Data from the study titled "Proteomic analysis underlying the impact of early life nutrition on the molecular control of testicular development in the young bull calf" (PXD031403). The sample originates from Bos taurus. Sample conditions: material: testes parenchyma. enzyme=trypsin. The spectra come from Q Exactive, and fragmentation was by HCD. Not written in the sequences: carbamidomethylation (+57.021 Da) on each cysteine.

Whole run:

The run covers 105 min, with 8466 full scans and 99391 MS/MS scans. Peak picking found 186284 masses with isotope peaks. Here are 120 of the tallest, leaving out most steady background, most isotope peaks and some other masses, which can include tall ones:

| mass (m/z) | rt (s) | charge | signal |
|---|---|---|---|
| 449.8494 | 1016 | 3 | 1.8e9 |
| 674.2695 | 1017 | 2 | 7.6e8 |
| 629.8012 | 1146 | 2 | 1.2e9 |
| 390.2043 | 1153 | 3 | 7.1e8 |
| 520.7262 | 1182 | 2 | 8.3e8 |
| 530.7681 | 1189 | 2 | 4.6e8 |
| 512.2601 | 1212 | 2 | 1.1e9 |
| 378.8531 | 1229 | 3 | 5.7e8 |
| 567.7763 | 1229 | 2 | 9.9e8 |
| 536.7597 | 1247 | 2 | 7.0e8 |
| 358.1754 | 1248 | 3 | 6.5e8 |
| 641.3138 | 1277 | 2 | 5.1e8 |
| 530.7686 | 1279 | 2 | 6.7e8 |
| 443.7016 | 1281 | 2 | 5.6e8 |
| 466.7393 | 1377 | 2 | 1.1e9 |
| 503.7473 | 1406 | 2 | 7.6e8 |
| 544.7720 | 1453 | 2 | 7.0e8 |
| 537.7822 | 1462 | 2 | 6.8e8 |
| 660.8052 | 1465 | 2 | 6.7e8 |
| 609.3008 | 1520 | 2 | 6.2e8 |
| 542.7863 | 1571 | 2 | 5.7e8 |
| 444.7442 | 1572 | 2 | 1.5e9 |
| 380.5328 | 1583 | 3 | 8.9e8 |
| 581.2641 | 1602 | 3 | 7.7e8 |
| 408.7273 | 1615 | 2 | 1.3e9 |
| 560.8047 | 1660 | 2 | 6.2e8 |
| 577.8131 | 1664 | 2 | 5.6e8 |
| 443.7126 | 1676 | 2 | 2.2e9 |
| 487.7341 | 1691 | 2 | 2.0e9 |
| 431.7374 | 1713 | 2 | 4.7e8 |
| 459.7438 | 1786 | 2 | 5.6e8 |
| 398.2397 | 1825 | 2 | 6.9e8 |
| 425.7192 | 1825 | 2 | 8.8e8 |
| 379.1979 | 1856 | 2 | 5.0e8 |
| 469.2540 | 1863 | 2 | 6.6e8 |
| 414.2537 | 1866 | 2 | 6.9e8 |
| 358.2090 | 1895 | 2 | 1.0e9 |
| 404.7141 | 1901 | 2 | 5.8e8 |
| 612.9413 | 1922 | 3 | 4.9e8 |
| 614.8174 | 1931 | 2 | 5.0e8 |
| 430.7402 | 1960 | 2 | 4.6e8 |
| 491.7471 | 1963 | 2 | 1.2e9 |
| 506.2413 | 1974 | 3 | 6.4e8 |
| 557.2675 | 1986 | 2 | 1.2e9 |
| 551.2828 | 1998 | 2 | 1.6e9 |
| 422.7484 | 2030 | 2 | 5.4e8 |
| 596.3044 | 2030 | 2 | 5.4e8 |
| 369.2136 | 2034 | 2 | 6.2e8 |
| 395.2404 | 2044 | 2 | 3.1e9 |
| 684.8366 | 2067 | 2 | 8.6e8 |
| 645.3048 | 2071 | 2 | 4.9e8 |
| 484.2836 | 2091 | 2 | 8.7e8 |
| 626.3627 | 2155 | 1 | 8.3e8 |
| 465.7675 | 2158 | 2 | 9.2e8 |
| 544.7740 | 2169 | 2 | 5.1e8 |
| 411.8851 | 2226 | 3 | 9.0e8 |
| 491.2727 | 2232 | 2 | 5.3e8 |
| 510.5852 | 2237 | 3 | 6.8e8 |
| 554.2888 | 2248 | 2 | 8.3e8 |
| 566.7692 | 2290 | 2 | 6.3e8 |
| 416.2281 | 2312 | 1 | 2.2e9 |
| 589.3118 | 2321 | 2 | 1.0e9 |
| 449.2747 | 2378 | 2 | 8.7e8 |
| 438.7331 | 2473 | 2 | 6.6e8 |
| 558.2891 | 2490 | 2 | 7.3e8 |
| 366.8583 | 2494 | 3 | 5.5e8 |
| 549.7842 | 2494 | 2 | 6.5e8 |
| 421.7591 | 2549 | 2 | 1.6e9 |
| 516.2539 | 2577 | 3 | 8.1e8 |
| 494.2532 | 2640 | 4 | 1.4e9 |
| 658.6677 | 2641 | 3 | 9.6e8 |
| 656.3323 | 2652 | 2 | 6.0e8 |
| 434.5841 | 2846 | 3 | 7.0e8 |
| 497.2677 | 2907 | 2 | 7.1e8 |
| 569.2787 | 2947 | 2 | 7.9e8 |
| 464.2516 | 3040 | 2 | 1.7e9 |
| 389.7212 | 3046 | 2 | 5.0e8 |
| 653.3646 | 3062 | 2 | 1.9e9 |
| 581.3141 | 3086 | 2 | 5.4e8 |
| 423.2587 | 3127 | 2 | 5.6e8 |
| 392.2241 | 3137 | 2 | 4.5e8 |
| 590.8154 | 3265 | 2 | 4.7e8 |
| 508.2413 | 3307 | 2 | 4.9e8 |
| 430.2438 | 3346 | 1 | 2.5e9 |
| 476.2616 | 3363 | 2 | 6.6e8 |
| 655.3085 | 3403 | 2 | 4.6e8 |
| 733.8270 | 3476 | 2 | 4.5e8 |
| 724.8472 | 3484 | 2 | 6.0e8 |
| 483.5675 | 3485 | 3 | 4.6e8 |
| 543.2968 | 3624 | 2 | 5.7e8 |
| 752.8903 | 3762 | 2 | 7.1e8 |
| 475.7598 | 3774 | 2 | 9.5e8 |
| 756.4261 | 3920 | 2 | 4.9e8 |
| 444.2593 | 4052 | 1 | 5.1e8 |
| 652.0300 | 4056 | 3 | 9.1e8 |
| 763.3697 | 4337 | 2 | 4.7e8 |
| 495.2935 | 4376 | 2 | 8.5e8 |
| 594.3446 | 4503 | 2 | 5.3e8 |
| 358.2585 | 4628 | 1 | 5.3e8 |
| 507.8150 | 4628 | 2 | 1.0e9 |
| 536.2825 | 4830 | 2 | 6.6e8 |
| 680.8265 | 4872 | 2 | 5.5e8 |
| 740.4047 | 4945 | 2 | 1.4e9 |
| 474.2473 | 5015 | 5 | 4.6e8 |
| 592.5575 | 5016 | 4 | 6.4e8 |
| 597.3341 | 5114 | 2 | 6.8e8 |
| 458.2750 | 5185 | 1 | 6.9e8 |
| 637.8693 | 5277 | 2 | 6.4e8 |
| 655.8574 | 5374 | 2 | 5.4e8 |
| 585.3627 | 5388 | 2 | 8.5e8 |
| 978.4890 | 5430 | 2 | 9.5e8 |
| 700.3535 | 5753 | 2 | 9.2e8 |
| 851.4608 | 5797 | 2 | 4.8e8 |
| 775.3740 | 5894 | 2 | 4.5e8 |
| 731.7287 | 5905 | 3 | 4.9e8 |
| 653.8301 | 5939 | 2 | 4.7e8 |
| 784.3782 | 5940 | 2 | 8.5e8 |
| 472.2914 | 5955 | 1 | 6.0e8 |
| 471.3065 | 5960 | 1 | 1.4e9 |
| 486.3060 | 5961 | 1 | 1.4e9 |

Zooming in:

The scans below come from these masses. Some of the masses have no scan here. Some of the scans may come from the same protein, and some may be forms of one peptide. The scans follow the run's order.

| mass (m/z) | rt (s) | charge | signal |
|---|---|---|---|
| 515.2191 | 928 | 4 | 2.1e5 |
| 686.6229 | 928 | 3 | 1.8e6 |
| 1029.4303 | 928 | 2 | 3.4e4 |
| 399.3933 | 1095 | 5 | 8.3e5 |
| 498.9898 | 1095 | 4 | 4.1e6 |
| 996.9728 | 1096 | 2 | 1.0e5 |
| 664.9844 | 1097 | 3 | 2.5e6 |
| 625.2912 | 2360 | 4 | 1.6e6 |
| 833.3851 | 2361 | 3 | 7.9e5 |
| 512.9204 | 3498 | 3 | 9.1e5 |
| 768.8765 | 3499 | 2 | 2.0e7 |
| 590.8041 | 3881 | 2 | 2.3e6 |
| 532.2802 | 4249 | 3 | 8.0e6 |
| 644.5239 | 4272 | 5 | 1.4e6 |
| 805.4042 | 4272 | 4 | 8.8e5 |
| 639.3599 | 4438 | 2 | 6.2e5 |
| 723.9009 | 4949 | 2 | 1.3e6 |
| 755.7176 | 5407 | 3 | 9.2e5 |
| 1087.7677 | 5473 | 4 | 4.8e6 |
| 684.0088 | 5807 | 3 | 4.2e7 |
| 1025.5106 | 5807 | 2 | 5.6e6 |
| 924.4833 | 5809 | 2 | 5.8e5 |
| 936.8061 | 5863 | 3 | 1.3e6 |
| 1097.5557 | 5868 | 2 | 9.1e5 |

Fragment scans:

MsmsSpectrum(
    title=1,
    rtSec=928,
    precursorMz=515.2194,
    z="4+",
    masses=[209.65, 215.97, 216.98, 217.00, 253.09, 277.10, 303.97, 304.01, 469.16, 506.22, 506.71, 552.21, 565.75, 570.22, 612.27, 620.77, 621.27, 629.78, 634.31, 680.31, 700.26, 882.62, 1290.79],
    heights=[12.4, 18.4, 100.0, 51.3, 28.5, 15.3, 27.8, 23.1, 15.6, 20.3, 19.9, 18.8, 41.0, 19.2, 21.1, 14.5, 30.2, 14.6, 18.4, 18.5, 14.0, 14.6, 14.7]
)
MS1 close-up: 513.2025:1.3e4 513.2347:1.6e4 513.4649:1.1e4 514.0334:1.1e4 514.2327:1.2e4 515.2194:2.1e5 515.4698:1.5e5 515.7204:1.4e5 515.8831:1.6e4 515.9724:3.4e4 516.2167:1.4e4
Assignment: DHSETETQTEEHTEQEK
Probability correct: 0.90
Annotation:
* 634.31 = y5
* 565.75 = y9^2+
* 629.78 = y10^2+
* 680.31 = y11^2+
* 253.09 = b2
* 469.16 = b4
* 570.22 = b5
* 506.22 = y8-18^2+
* 506.71 = y8-17^2+
* 620.77 = y10-18^2+
* 621.27 = y10-17^2+
* 552.21 = b5-18

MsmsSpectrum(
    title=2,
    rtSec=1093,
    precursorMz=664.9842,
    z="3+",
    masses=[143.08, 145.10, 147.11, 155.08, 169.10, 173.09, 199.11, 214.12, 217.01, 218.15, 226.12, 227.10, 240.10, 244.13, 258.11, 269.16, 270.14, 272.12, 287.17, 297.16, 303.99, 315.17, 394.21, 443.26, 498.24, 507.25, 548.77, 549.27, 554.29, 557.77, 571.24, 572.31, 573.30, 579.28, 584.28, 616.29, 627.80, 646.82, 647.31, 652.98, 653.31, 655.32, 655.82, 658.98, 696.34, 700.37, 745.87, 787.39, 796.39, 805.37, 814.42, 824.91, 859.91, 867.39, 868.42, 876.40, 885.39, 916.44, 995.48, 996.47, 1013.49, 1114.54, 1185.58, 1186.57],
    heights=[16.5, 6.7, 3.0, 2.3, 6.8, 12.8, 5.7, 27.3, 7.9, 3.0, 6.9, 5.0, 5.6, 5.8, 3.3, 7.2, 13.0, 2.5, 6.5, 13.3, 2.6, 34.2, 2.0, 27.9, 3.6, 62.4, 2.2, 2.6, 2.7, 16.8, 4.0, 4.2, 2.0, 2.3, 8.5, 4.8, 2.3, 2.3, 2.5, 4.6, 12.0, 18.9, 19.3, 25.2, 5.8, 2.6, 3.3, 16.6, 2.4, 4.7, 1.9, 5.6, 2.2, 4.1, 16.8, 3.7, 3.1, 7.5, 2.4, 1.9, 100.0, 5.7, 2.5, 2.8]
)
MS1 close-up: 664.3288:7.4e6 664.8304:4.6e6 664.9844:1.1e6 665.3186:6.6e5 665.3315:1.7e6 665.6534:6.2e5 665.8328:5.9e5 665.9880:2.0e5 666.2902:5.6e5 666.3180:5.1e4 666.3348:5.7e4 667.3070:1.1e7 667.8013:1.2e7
Assignment: EQSGTVHLQHADEEREK
Probability correct: 0.99
Annotation:
* 147.11 = y1
* 805.37 = y6
* 876.40 = y7
* 627.80 = y10^2+
* 696.34 = y11^2+
* 745.87 = y12^2+
* 796.39 = y13^2+
* 824.91 = y14^2+
* 868.42 = y15^2+
* 579.28 = y15^3+
* 258.11 = b2
* 787.39 = y13-18^2+
* 859.91 = y15-17^2+
* 240.10 = b2-18
* 658.98 = parent-18^3+
Probable second peptide in the scan: AAATPESQEPQAK, 2+, precursor 664.33. Ions: b2 143.08, b3 214.12, y2 218.15, b4 315.17, y4 443.26, b9 885.39, y8 916.44, y9 1013.49, y10 1114.54, y11 1185.58

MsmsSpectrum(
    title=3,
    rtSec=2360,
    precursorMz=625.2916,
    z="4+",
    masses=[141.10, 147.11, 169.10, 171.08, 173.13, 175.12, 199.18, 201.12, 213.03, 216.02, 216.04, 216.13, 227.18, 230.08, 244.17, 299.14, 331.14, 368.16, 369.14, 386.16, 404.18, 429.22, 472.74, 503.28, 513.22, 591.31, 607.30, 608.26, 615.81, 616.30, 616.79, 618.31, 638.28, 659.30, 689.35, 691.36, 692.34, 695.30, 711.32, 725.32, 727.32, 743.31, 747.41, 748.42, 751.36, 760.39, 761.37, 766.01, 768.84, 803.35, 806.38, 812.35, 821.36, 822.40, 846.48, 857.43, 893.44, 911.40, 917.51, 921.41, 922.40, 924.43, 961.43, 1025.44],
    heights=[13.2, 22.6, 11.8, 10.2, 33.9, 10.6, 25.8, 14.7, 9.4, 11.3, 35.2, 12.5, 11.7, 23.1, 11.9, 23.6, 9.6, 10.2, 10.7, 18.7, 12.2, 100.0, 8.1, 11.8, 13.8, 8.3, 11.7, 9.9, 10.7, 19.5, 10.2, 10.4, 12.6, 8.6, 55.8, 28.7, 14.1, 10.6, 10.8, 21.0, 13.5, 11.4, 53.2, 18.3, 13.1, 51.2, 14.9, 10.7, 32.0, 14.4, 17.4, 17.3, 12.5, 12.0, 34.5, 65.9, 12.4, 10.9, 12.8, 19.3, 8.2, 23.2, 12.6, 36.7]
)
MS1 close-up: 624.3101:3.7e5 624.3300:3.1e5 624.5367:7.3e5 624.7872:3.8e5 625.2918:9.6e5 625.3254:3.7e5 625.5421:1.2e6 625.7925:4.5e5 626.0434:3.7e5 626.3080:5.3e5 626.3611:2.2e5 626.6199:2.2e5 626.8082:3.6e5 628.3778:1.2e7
Assignment: SKYDSNVSGHSSFGTSPAADNLEK
Probability correct: 0.90
Annotation:
* 147.11 = y1
* 503.28 = y4
* 618.31 = y5
* 689.35 = y6
* 760.39 = y7
* 857.43 = y8
* 429.22 = y8^2+
* 472.74 = y9^2+
* 216.13 = b2
* 695.30 = b6
* 727.32 = b14^2+
* 821.36 = b16^2+
* 616.30 = y12-18^2+
* 616.79 = y12-17^2+
* 768.84 = b15-18^2+
* 812.35 = b16-18^2+
Probable second peptide in the scan: SGSTAVGVM(+15.99)ISPK, 2+, precursor 625.33. Ions: y2 244.17, b5 404.18, y5 591.31, y7 747.41, y8 846.48, y9 917.51

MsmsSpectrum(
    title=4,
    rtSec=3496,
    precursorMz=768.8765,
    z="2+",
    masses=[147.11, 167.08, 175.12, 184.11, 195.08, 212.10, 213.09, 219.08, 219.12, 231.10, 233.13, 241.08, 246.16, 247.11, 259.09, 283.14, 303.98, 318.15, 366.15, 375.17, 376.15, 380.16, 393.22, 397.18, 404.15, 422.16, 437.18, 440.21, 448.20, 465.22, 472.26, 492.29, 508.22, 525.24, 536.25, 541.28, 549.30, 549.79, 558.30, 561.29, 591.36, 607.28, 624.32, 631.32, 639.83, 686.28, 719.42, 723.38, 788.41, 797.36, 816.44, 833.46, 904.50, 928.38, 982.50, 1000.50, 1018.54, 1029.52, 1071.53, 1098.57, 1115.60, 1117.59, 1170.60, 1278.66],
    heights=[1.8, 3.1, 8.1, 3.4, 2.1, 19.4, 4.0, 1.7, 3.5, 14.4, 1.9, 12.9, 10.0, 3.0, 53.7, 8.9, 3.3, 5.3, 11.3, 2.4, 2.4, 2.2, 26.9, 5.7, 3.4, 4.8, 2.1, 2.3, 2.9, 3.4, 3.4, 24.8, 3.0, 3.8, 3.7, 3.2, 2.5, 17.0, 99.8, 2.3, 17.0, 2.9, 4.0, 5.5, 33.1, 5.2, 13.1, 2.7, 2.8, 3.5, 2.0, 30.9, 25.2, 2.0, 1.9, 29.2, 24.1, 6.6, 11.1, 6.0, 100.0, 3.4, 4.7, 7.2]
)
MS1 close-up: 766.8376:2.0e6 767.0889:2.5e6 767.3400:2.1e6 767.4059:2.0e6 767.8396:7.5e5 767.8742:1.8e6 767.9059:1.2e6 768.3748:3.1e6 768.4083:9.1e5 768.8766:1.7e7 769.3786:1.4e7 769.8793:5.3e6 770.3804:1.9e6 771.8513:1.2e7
Assignment: EEYPNANQVVFAR
Probability correct: 0.99
Annotation:
* 175.12 = y1
* 246.16 = y2
* 393.22 = y3
* 492.29 = y4
* 591.36 = y5
* 719.42 = y6
* 833.46 = y7
* 904.50 = y8
* 1018.54 = y9
* 1115.60 = y10
* 558.30 = y10^2+
* 1278.66 = y11
* 639.83 = y11^2+
* 259.09 = b2
* 422.16 = b3
* 816.44 = y7-17
* 1098.57 = y10-17
* 549.79 = y10-17^2+
* 631.32 = y11-17^2+
* 241.08 = b2-18
* 404.15 = b3-18
* 686.28 = b6-18
* 928.38 = b8-18
* 231.10 = a2
* 184.11 = internal-PN-28
* 212.10 = internal-PN
* 283.14 = internal-PNA
* 375.17 = internal-YPN
* 397.18 = internal-PNAN
* 624.32 = internal-PNANQV

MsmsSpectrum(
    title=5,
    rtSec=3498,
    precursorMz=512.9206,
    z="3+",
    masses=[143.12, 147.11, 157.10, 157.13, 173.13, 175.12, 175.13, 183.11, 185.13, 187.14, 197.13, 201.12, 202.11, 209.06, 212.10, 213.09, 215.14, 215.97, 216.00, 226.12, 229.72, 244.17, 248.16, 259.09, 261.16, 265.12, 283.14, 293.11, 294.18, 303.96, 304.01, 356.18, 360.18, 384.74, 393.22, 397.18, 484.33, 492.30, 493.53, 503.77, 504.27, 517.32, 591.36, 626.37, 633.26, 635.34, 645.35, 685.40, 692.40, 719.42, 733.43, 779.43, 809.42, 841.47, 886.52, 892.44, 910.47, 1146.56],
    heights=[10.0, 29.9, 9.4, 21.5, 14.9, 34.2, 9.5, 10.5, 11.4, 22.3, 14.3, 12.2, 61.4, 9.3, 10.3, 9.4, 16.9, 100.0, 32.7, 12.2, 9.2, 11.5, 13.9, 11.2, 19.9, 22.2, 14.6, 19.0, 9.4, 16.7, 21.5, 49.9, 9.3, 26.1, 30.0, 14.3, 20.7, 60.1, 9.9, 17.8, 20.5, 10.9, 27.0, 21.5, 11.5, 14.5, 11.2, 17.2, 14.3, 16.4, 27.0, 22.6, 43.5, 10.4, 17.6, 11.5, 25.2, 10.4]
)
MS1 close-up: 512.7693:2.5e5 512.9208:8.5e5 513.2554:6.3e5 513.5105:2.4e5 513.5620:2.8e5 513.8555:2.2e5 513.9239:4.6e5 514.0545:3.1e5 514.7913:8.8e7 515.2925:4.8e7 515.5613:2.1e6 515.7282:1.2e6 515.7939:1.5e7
The same neutral mass as scan 4, in a different charge state and at about the same time. Shared peaks include scan 4's b2, y1, y3, y4, y5 and y6.
Assignment: EEYPNANQVVFAR
Probability correct: 0.99
Annotation:
* 175.12 = y1
* 393.22 = y3
* 492.30 = y4
* 591.36 = y5
* 719.42 = y6
* 259.09 = b2
* 633.26 = b5

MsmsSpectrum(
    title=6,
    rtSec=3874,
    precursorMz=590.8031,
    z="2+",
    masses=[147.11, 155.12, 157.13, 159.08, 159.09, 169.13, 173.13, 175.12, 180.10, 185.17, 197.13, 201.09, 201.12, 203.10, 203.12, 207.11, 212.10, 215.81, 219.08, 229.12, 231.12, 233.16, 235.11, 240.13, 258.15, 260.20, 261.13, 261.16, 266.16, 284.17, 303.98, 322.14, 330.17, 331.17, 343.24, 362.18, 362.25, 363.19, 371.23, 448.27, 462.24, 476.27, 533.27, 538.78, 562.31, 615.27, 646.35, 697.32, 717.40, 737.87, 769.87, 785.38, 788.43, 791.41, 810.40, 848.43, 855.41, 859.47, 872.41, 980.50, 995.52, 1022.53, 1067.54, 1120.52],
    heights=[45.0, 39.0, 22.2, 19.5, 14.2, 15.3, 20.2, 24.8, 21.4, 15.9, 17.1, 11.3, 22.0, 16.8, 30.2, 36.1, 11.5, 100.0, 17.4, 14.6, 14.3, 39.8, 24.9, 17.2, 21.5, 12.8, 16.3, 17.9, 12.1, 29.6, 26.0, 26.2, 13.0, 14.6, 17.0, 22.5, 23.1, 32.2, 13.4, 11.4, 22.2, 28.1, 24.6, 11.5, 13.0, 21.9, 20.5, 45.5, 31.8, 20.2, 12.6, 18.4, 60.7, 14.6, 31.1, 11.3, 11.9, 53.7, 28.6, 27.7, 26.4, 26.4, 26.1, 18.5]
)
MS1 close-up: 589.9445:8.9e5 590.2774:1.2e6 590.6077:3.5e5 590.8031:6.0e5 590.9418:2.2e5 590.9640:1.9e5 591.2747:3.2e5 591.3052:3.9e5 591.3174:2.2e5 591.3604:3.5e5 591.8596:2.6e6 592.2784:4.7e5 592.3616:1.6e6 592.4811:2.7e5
Assignment: SAYAAALAWEK
Probability correct: 0.99
Annotation:
* 147.11 = y1
* 462.24 = y3
* 533.27 = y4
* 646.35 = y5
* 717.40 = y6
* 788.43 = y7
* 859.47 = y8
* 1022.53 = y9
* 159.08 = b2
* 322.14 = b3
* 258.15 = y2-18
* 538.78 = y10-17^2+
* 159.09 = immonium W
Probable second peptide in the scan: ISGLIYEETR, 2+, precursor 590.81. Ions: y1 175.12, b2 201.12, b4 371.23, y5 697.32, y6 810.40, y8 980.50, y9 1067.54

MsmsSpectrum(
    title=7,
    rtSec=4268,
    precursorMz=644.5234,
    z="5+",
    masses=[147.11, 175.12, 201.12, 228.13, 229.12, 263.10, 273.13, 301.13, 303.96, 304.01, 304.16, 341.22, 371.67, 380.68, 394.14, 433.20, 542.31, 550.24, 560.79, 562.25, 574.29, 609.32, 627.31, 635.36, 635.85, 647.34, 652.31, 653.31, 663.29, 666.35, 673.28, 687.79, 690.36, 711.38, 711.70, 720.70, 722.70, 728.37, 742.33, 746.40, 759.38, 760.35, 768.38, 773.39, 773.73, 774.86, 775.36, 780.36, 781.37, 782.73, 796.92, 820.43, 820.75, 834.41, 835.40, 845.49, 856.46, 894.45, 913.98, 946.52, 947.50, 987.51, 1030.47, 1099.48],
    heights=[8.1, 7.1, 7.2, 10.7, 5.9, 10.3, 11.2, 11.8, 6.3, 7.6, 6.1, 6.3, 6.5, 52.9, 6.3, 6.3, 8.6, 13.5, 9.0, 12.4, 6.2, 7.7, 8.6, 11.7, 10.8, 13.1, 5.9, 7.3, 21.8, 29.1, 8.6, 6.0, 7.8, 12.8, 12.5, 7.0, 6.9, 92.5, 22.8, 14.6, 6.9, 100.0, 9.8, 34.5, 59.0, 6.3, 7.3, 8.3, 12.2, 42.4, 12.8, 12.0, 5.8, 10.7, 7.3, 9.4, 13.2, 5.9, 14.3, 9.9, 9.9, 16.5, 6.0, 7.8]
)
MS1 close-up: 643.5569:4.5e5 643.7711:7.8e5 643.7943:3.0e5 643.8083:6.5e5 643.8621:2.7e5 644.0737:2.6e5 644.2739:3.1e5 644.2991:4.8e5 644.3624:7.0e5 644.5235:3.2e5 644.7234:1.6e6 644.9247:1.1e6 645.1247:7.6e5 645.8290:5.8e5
Assignment: ADFREPNAEVPRPIPHIGADYIPTEEER
Probability correct: 0.99
Annotation:
* 175.12 = y1
* 304.16 = y2
* 433.20 = y3
* 562.25 = y4
* 663.29 = y5
* 760.35 = y6
* 380.68 = y6^2+
* 773.39 = y20^3+
* 1030.47 = b9
* 796.92 = b14^2+
* 913.98 = b16^2+
* 647.34 = b17^3+
* 666.35 = b18^3+
* 728.37 = b20^3+
* 782.73 = b21^3+
* 820.43 = b22^3+
* 371.67 = y6-18^2+
* 201.12 = internal-EV-28
* 229.12 = internal-EV
* 263.10 = internal-DF
* 773.73 = y20^3+ M+1

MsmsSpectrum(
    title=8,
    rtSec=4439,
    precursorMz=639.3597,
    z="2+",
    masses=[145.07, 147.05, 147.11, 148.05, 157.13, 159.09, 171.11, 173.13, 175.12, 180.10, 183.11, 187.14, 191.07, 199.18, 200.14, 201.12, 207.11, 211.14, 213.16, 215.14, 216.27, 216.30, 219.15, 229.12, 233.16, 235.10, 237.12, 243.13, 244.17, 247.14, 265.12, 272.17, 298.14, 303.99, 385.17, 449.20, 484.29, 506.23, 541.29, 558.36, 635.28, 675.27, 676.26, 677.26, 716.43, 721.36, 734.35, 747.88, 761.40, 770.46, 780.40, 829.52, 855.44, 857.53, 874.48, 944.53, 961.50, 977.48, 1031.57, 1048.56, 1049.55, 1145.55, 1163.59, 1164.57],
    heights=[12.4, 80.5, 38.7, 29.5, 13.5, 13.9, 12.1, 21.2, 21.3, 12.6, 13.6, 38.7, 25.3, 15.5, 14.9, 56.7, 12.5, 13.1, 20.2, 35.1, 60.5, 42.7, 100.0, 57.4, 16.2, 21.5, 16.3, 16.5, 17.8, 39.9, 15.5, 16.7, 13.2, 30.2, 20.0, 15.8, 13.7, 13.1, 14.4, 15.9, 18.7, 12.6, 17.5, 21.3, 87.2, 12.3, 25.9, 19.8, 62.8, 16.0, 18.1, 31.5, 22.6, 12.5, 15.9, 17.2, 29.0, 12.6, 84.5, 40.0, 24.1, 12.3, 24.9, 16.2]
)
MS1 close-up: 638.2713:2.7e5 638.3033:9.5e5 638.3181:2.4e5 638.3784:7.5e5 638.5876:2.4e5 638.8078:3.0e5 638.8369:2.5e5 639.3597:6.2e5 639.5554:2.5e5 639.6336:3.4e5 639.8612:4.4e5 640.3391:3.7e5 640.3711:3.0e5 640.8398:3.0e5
Assignment: VFSDIGAIQSLK
Probability correct: 0.90
Annotation:
* 147.11 = y1
* 716.43 = y7
* 829.52 = y8
* 944.53 = y9
* 1031.57 = y10
* 247.14 = b2
* 449.20 = b4
* 219.15 = a2

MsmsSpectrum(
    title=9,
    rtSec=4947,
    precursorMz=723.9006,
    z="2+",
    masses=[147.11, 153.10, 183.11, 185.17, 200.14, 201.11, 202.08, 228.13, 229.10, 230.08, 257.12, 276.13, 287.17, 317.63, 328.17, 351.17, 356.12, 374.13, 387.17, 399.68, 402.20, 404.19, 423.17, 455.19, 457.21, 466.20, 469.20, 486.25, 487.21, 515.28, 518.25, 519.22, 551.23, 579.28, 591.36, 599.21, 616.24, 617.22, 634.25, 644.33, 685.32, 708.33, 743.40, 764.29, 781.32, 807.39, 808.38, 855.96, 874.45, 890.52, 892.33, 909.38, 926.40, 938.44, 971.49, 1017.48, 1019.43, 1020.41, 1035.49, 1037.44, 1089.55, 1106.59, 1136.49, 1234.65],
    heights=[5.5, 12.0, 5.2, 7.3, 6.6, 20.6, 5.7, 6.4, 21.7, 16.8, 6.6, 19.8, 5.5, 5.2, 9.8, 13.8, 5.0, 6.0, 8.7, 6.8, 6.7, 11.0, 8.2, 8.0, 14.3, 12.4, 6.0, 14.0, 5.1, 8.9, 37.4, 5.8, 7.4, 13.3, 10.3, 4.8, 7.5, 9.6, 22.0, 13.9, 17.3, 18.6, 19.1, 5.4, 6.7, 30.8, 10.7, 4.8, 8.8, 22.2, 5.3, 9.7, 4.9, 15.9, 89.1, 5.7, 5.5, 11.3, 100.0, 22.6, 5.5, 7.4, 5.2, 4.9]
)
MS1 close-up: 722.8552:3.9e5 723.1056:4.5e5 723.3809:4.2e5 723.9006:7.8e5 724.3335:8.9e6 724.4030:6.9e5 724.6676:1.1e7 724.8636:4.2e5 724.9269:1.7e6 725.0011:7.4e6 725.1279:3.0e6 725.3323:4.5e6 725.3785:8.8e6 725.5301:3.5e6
Assignment: LVQDTPFLTSLGR
Probability correct: 0.90
Annotation:
* 890.52 = y8
* 1106.59 = y10
* 1234.65 = y11
* 515.28 = y5-18
* 1089.55 = y10-17
* 185.17 = a2

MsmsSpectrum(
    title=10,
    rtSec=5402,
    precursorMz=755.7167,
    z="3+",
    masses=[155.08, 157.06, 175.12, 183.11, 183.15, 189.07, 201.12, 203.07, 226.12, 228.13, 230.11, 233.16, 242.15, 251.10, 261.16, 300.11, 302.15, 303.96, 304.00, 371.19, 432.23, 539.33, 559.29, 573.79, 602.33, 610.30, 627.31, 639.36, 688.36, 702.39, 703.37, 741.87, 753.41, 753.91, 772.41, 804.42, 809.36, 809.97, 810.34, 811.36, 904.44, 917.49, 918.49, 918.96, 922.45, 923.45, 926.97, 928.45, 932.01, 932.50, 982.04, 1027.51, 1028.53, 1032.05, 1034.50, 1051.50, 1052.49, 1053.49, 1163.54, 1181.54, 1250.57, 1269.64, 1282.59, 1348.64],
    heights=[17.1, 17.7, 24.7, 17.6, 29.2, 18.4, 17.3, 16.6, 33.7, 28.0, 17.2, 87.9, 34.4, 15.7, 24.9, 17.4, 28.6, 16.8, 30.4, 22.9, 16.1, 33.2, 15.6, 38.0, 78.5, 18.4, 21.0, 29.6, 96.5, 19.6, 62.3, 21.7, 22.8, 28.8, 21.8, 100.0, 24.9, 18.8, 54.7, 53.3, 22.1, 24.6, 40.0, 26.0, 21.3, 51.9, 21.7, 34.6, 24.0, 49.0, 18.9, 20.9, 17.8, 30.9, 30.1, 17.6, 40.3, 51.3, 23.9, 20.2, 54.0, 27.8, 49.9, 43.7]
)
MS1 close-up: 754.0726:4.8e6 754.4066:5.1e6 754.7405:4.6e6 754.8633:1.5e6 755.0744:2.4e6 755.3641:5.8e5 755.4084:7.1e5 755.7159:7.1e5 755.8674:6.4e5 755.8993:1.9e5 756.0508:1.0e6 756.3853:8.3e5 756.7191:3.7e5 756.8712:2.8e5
Assignment: SDPIQELHDLAEITTPDRSK
Probability correct: 0.99
Annotation:
* 602.33 = y5
* 703.37 = y6
* 804.42 = y7
* 917.49 = y8
* 559.29 = y10^2+
* 741.87 = y13^2+
* 926.97 = y16^2+
* 1032.05 = y18^2+
* 688.36 = y18^3+
* 203.07 = b2
* 300.11 = b3
* 610.30 = b11^2+
* 1348.64 = b12
* 1028.53 = y9-18
* 1051.50 = b19-17^2+
* 371.19 = internal-IQE

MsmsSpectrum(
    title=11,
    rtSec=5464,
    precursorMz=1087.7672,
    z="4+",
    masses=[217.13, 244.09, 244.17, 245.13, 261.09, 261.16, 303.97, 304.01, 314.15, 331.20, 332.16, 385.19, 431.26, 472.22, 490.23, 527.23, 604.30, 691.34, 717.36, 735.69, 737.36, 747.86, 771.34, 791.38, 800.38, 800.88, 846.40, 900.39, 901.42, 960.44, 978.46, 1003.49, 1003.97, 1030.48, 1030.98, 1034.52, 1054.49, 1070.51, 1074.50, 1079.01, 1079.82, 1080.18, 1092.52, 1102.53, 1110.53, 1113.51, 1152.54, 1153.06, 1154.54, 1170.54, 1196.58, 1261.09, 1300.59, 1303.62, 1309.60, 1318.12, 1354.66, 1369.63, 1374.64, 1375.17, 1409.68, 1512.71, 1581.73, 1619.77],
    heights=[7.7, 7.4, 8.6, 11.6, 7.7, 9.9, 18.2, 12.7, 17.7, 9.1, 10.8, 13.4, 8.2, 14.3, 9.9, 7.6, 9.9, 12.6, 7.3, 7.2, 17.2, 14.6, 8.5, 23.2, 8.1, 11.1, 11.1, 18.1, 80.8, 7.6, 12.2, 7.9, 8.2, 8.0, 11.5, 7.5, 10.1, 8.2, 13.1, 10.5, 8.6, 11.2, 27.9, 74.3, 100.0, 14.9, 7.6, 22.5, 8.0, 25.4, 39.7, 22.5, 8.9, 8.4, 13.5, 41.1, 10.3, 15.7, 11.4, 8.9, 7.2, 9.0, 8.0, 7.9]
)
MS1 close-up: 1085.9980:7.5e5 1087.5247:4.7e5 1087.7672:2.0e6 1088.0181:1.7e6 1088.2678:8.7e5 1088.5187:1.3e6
Assignment: EMLPHYEPIPFSASLNESTPTGITDHIAQGPDPNTEESPK selected as M+1
Probability correct: 0.99
Annotation:
* 244.17 = y2
* 331.20 = y3
* 901.42 = y8
* 1113.51 = y10
* 1170.54 = y11
* 1369.63 = y13
* 1619.77 = y15
* 1003.49 = y19^2+
* 1102.53 = y21^2+
* 1153.06 = y22^2+
* 1196.58 = y23^2+
* 1261.09 = y24^2+
* 1318.12 = y25^2+
* 1374.64 = y26^2+
* 261.09 = b2
* 771.34 = b6
* 900.39 = b7
* 1110.53 = b9
* 604.30 = b10^2+
* 1354.66 = b11
* 1512.71 = b13
* 800.38 = b14^2+
* 978.46 = b17^2+
* 1152.54 = y11-18
* 1309.60 = y25-17^2+
* 1409.68 = y27-17^2+
* 490.23 = b8-18^2+
* 1092.52 = b9-18
* 747.86 = b13-18^2+
* 1581.73 = b14-18
* 791.38 = b14-18^2+
* 217.13 = internal-PF-28
* 244.09 = internal-NE
* 245.13 = internal-PF
* 314.15 = internal-PFS-18
* 332.16 = internal-PFS
* 527.23 = internal-PHYE
* 737.36 = internal-PHYEPI
* 800.88 = b14^2+ M+1

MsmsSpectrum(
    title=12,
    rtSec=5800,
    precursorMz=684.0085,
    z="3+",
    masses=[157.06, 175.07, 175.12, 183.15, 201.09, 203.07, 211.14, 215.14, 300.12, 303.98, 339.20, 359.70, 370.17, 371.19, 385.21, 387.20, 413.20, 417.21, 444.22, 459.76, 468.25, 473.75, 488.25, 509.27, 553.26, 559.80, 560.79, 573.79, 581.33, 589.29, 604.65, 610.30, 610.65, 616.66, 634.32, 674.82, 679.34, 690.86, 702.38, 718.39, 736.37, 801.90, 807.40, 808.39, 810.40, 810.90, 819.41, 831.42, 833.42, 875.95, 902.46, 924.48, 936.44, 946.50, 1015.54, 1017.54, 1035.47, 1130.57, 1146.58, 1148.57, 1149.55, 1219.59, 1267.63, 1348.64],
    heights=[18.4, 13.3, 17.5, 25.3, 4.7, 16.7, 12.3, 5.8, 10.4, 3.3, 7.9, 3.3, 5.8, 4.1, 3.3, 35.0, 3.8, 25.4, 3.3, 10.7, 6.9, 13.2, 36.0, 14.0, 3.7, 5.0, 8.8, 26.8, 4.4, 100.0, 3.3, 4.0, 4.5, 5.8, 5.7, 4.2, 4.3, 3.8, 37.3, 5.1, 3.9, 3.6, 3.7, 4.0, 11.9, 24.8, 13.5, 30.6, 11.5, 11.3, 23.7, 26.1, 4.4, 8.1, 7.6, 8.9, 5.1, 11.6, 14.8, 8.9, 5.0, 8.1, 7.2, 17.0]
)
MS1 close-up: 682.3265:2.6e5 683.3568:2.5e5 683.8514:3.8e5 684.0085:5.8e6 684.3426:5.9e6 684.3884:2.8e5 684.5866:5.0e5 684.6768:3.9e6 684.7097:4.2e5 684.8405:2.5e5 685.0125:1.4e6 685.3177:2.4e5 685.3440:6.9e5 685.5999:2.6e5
Against scan 10, the neutral mass is about 215.12 Da lighter. Shared peaks include that scan's b2, b3, b11^2+ and b12. Moved by the same mass, divided by the ion's charge: that scan's y5 to 387.20 (y3 here), y6 to 488.25 (y4 here), y7 to 589.29 (y5 here), y8 to 702.38 (y6 here), y13^2+ to 634.32 (y11^2+ here).
Assignment: SDPIQELHDLAEITTPDR
Probability correct: 0.99
Annotation:
* 175.12 = y1
* 387.20 = y3
* 488.25 = y4
* 589.29 = y5
* 702.38 = y6
* 831.42 = y7
* 902.46 = y8
* 1015.54 = y9
* 1130.57 = y10
* 1267.63 = y11
* 634.32 = y11^2+
* 690.86 = y12^2+
* 819.41 = y14^2+
* 875.95 = y15^2+
* 924.48 = y16^2+
* 616.66 = y16^3+
* 203.07 = b2
* 300.12 = b3
* 413.20 = b4
* 1035.47 = b9
* 1148.57 = b10
* 1219.59 = b11
* 610.30 = b11^2+
* 1348.64 = b12
* 674.82 = b12^2+
* 370.17 = y3-17
* 810.40 = y14-18^2+
* 810.90 = y14-17^2+
* 175.07 = a2
* 385.21 = a4
* 183.15 = internal-PI-28
* 201.09 = internal-AE
* 211.14 = internal-PI
* 215.14 = internal-IT
* 339.20 = internal-PIQ
* 371.19 = internal-IQE
* 468.25 = internal-PIQE
* 581.33 = internal-PIQEL
* 718.39 = internal-PIQELH

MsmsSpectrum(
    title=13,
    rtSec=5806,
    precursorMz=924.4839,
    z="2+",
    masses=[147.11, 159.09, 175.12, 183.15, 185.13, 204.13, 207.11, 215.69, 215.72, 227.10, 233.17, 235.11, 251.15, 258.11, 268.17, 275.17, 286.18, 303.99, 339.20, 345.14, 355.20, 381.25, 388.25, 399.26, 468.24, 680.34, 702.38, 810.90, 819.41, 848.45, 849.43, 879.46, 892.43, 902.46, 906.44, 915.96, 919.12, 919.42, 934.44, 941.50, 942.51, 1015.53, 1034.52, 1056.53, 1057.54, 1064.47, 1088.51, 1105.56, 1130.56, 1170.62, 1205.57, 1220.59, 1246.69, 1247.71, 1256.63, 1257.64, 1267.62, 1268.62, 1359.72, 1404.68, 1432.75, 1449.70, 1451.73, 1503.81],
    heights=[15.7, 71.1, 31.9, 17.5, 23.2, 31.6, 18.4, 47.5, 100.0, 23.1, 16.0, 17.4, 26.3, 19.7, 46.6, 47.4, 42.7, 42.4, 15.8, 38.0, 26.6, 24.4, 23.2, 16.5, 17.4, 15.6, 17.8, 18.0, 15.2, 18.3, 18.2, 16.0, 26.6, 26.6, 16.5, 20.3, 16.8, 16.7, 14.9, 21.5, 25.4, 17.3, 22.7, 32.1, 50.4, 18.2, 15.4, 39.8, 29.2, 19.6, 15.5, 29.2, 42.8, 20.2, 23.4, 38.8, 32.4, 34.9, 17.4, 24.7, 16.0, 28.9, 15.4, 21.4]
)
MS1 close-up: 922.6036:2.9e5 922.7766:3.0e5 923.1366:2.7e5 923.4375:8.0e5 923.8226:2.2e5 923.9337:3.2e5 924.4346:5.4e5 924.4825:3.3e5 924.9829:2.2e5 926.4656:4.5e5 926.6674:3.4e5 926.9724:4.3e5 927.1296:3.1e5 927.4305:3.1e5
Against scan 12, the neutral mass is about 202.05 Da lighter. The peaks in common include scan 12's y1, y6, y8, y9, y10, y11 and y14^2+.
Assignment: PIQELHDLAEITTPDR
Probability correct: 0.90
Annotation:
* 175.12 = y1
* 702.38 = y6
* 902.46 = y8
* 1015.53 = y9
* 1130.56 = y10
* 1267.62 = y11
* 819.41 = y14^2+
* 339.20 = b3
* 468.24 = b4
* 810.90 = y14-17^2+
* 183.15 = a2
* 915.96 = parent-17^2+
* 1268.62 = y11 M+1

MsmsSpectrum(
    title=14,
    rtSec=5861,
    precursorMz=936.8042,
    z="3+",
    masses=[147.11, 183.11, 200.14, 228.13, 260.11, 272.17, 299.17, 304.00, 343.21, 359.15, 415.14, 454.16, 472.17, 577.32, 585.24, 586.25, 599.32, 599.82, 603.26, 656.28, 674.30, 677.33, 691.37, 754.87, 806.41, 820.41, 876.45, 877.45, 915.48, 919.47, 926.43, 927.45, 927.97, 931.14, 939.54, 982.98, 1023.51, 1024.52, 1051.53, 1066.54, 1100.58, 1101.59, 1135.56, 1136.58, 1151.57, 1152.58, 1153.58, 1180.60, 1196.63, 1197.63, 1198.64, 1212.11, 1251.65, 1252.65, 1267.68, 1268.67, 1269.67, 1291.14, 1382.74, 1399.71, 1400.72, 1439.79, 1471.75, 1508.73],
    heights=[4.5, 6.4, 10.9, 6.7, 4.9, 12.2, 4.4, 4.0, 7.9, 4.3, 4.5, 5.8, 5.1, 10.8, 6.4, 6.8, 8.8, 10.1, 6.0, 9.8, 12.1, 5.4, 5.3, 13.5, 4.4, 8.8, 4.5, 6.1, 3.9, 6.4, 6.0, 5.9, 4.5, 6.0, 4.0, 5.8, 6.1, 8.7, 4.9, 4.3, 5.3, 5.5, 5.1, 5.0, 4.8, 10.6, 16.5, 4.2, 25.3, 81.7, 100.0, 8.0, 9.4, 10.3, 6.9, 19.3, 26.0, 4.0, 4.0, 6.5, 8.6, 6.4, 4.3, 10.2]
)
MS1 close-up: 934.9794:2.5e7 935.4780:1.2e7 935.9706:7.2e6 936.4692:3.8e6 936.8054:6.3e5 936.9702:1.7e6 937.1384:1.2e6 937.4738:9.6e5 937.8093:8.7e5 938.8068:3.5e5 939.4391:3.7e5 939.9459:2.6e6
Assignment: QVASPFTLIIDDPSGNSFVENPHAPR
Probability correct: 0.99
Annotation:
* 272.17 = y2
* 343.21 = y3
* 577.32 = y5
* 691.37 = y6
* 820.41 = y7
* 919.47 = y8
* 1066.54 = y9
* 1153.58 = y10
* 1508.73 = y14
* 754.87 = y14^2+
* 926.43 = y17^2+
* 982.98 = y18^2+
* 1212.11 = y22^2+
* 1291.14 = y24^2+
* 228.13 = b2
* 299.17 = b3
* 1135.56 = y10-18
* 939.54 = b9-18
* 200.14 = a2
* 931.14 = parent-17^3+

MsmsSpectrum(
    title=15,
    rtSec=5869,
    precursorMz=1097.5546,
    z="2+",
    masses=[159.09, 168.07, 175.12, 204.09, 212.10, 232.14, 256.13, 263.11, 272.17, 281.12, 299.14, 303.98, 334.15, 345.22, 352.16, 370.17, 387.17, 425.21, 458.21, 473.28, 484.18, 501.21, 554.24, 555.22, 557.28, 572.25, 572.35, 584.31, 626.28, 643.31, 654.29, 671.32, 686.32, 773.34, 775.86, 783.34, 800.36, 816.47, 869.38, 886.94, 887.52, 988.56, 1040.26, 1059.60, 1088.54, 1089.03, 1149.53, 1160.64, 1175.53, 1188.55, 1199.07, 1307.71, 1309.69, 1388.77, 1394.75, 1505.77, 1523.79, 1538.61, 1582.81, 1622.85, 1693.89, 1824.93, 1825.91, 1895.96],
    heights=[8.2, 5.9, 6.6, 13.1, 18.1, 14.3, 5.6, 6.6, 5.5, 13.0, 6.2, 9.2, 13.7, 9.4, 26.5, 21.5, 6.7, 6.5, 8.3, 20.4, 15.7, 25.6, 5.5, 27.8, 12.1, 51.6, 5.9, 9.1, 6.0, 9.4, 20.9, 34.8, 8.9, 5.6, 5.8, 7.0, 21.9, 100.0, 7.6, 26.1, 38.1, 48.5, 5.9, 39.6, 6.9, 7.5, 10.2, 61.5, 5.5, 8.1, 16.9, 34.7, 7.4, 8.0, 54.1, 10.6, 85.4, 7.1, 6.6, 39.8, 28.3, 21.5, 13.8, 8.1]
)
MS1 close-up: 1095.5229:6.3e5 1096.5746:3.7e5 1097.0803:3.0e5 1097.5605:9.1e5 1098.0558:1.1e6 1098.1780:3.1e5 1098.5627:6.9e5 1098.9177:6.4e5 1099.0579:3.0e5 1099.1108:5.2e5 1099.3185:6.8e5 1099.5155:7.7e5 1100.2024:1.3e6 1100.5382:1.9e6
Assignment: NPSAMAVESFTATAPFVQIGR
Probability correct: 0.99
Annotation:
* 175.12 = y1
* 232.14 = y2
* 345.22 = y3
* 473.28 = y4
* 572.35 = y5
* 816.47 = y7
* 988.56 = y9
* 1059.60 = y10
* 1160.64 = y11
* 1307.71 = y12
* 1394.75 = y13
* 1523.79 = y14
* 1622.85 = y15
* 1693.89 = y16
* 1824.93 = y17
* 1895.96 = y18
* 212.10 = b2
* 299.14 = b3
* 370.17 = b4
* 501.21 = b5
* 572.25 = b6
* 671.32 = b7
* 800.36 = b8
* 1505.77 = y14-18
* 281.12 = b3-18
* 352.16 = b4-18
* 484.18 = b5-17
* 554.24 = b6-18
* 555.22 = b6-17
* 654.29 = b7-17
* 783.34 = b8-17
* 869.38 = b9-18
* 1188.55 = b12-18
* 1088.54 = parent-18^2+
* 1089.03 = parent-17^2+
* 256.13 = internal-PSA
* 387.17 = internal-PSAM
* 458.21 = internal-PSAMA
* 557.28 = internal-PSAMAV

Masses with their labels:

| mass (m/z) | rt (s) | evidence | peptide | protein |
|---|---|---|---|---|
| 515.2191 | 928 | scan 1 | DHSETETQTEEHTEQEK | OPTN |
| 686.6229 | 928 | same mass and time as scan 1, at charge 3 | DHSETETQTEEHTEQEK | OPTN |
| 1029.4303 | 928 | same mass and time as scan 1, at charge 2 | DHSETETQTEEHTEQEK | OPTN |
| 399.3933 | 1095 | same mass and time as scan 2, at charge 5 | EQSGTVHLQHADEEREK | NUP62 |
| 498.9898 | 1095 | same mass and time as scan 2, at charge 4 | EQSGTVHLQHADEEREK | NUP62 |
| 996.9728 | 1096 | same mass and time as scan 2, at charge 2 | EQSGTVHLQHADEEREK | NUP62 |
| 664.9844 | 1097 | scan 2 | EQSGTVHLQHADEEREK | NUP62 |
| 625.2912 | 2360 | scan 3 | SKYDSNVSGHSSFGTSPAADNLEK | Ociad1 |
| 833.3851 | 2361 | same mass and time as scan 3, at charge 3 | SKYDSNVSGHSSFGTSPAADNLEK | Ociad1 |
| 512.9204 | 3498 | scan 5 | EEYPNANQVVFAR | ERP44 |
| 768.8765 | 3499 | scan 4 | EEYPNANQVVFAR | ERP44 |
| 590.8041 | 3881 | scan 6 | SAYAAALAWEK | C6 |
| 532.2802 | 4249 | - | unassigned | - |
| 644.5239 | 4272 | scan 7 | ADFREPNAEVPRPIPHIGADYIPTEEER | Ociad1 |
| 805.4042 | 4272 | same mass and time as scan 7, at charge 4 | ADFREPNAEVPRPIPHIGADYIPTEEER | Ociad1 |
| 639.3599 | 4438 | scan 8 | VFSDIGAIQSLK | SARM1 |
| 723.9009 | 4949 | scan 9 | LVQDTPFLTSLGR | CARD19 |
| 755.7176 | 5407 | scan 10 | SDPIQELHDLAEITTPDRSK | ERP44 |
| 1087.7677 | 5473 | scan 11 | EMLPHYEPIPFSASLNESTPTGITDHIAQGPDPNTEESPK selected as M+1 | Ociad1 |
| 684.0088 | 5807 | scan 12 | SDPIQELHDLAEITTPDR | ERP44 |
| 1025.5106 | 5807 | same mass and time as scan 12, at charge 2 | SDPIQELHDLAEITTPDR | ERP44 |
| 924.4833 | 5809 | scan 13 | PIQELHDLAEITTPDR | ERP44 |
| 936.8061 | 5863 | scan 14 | QVASPFTLIIDDPSGNSFVENPHAPR | ZNF259 |
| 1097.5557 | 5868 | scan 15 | NPSAMAVESFTATAPFVQIGR | TMEM43 |

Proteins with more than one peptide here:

- Scans 3, 7 and 11: 3 peptides of OCIA domain-containing protein 1 (Ociad1, Q5E948). These scans cover residues 5-32 and 132-195 of its 247 residues.
- Scans 4, 5, 10, 12 and 13: 4 peptides of Endoplasmic reticulum resident protein 44 (ERP44, Q3T0L2). These scans cover residues 77-89 and 141-160 of its 406 residues.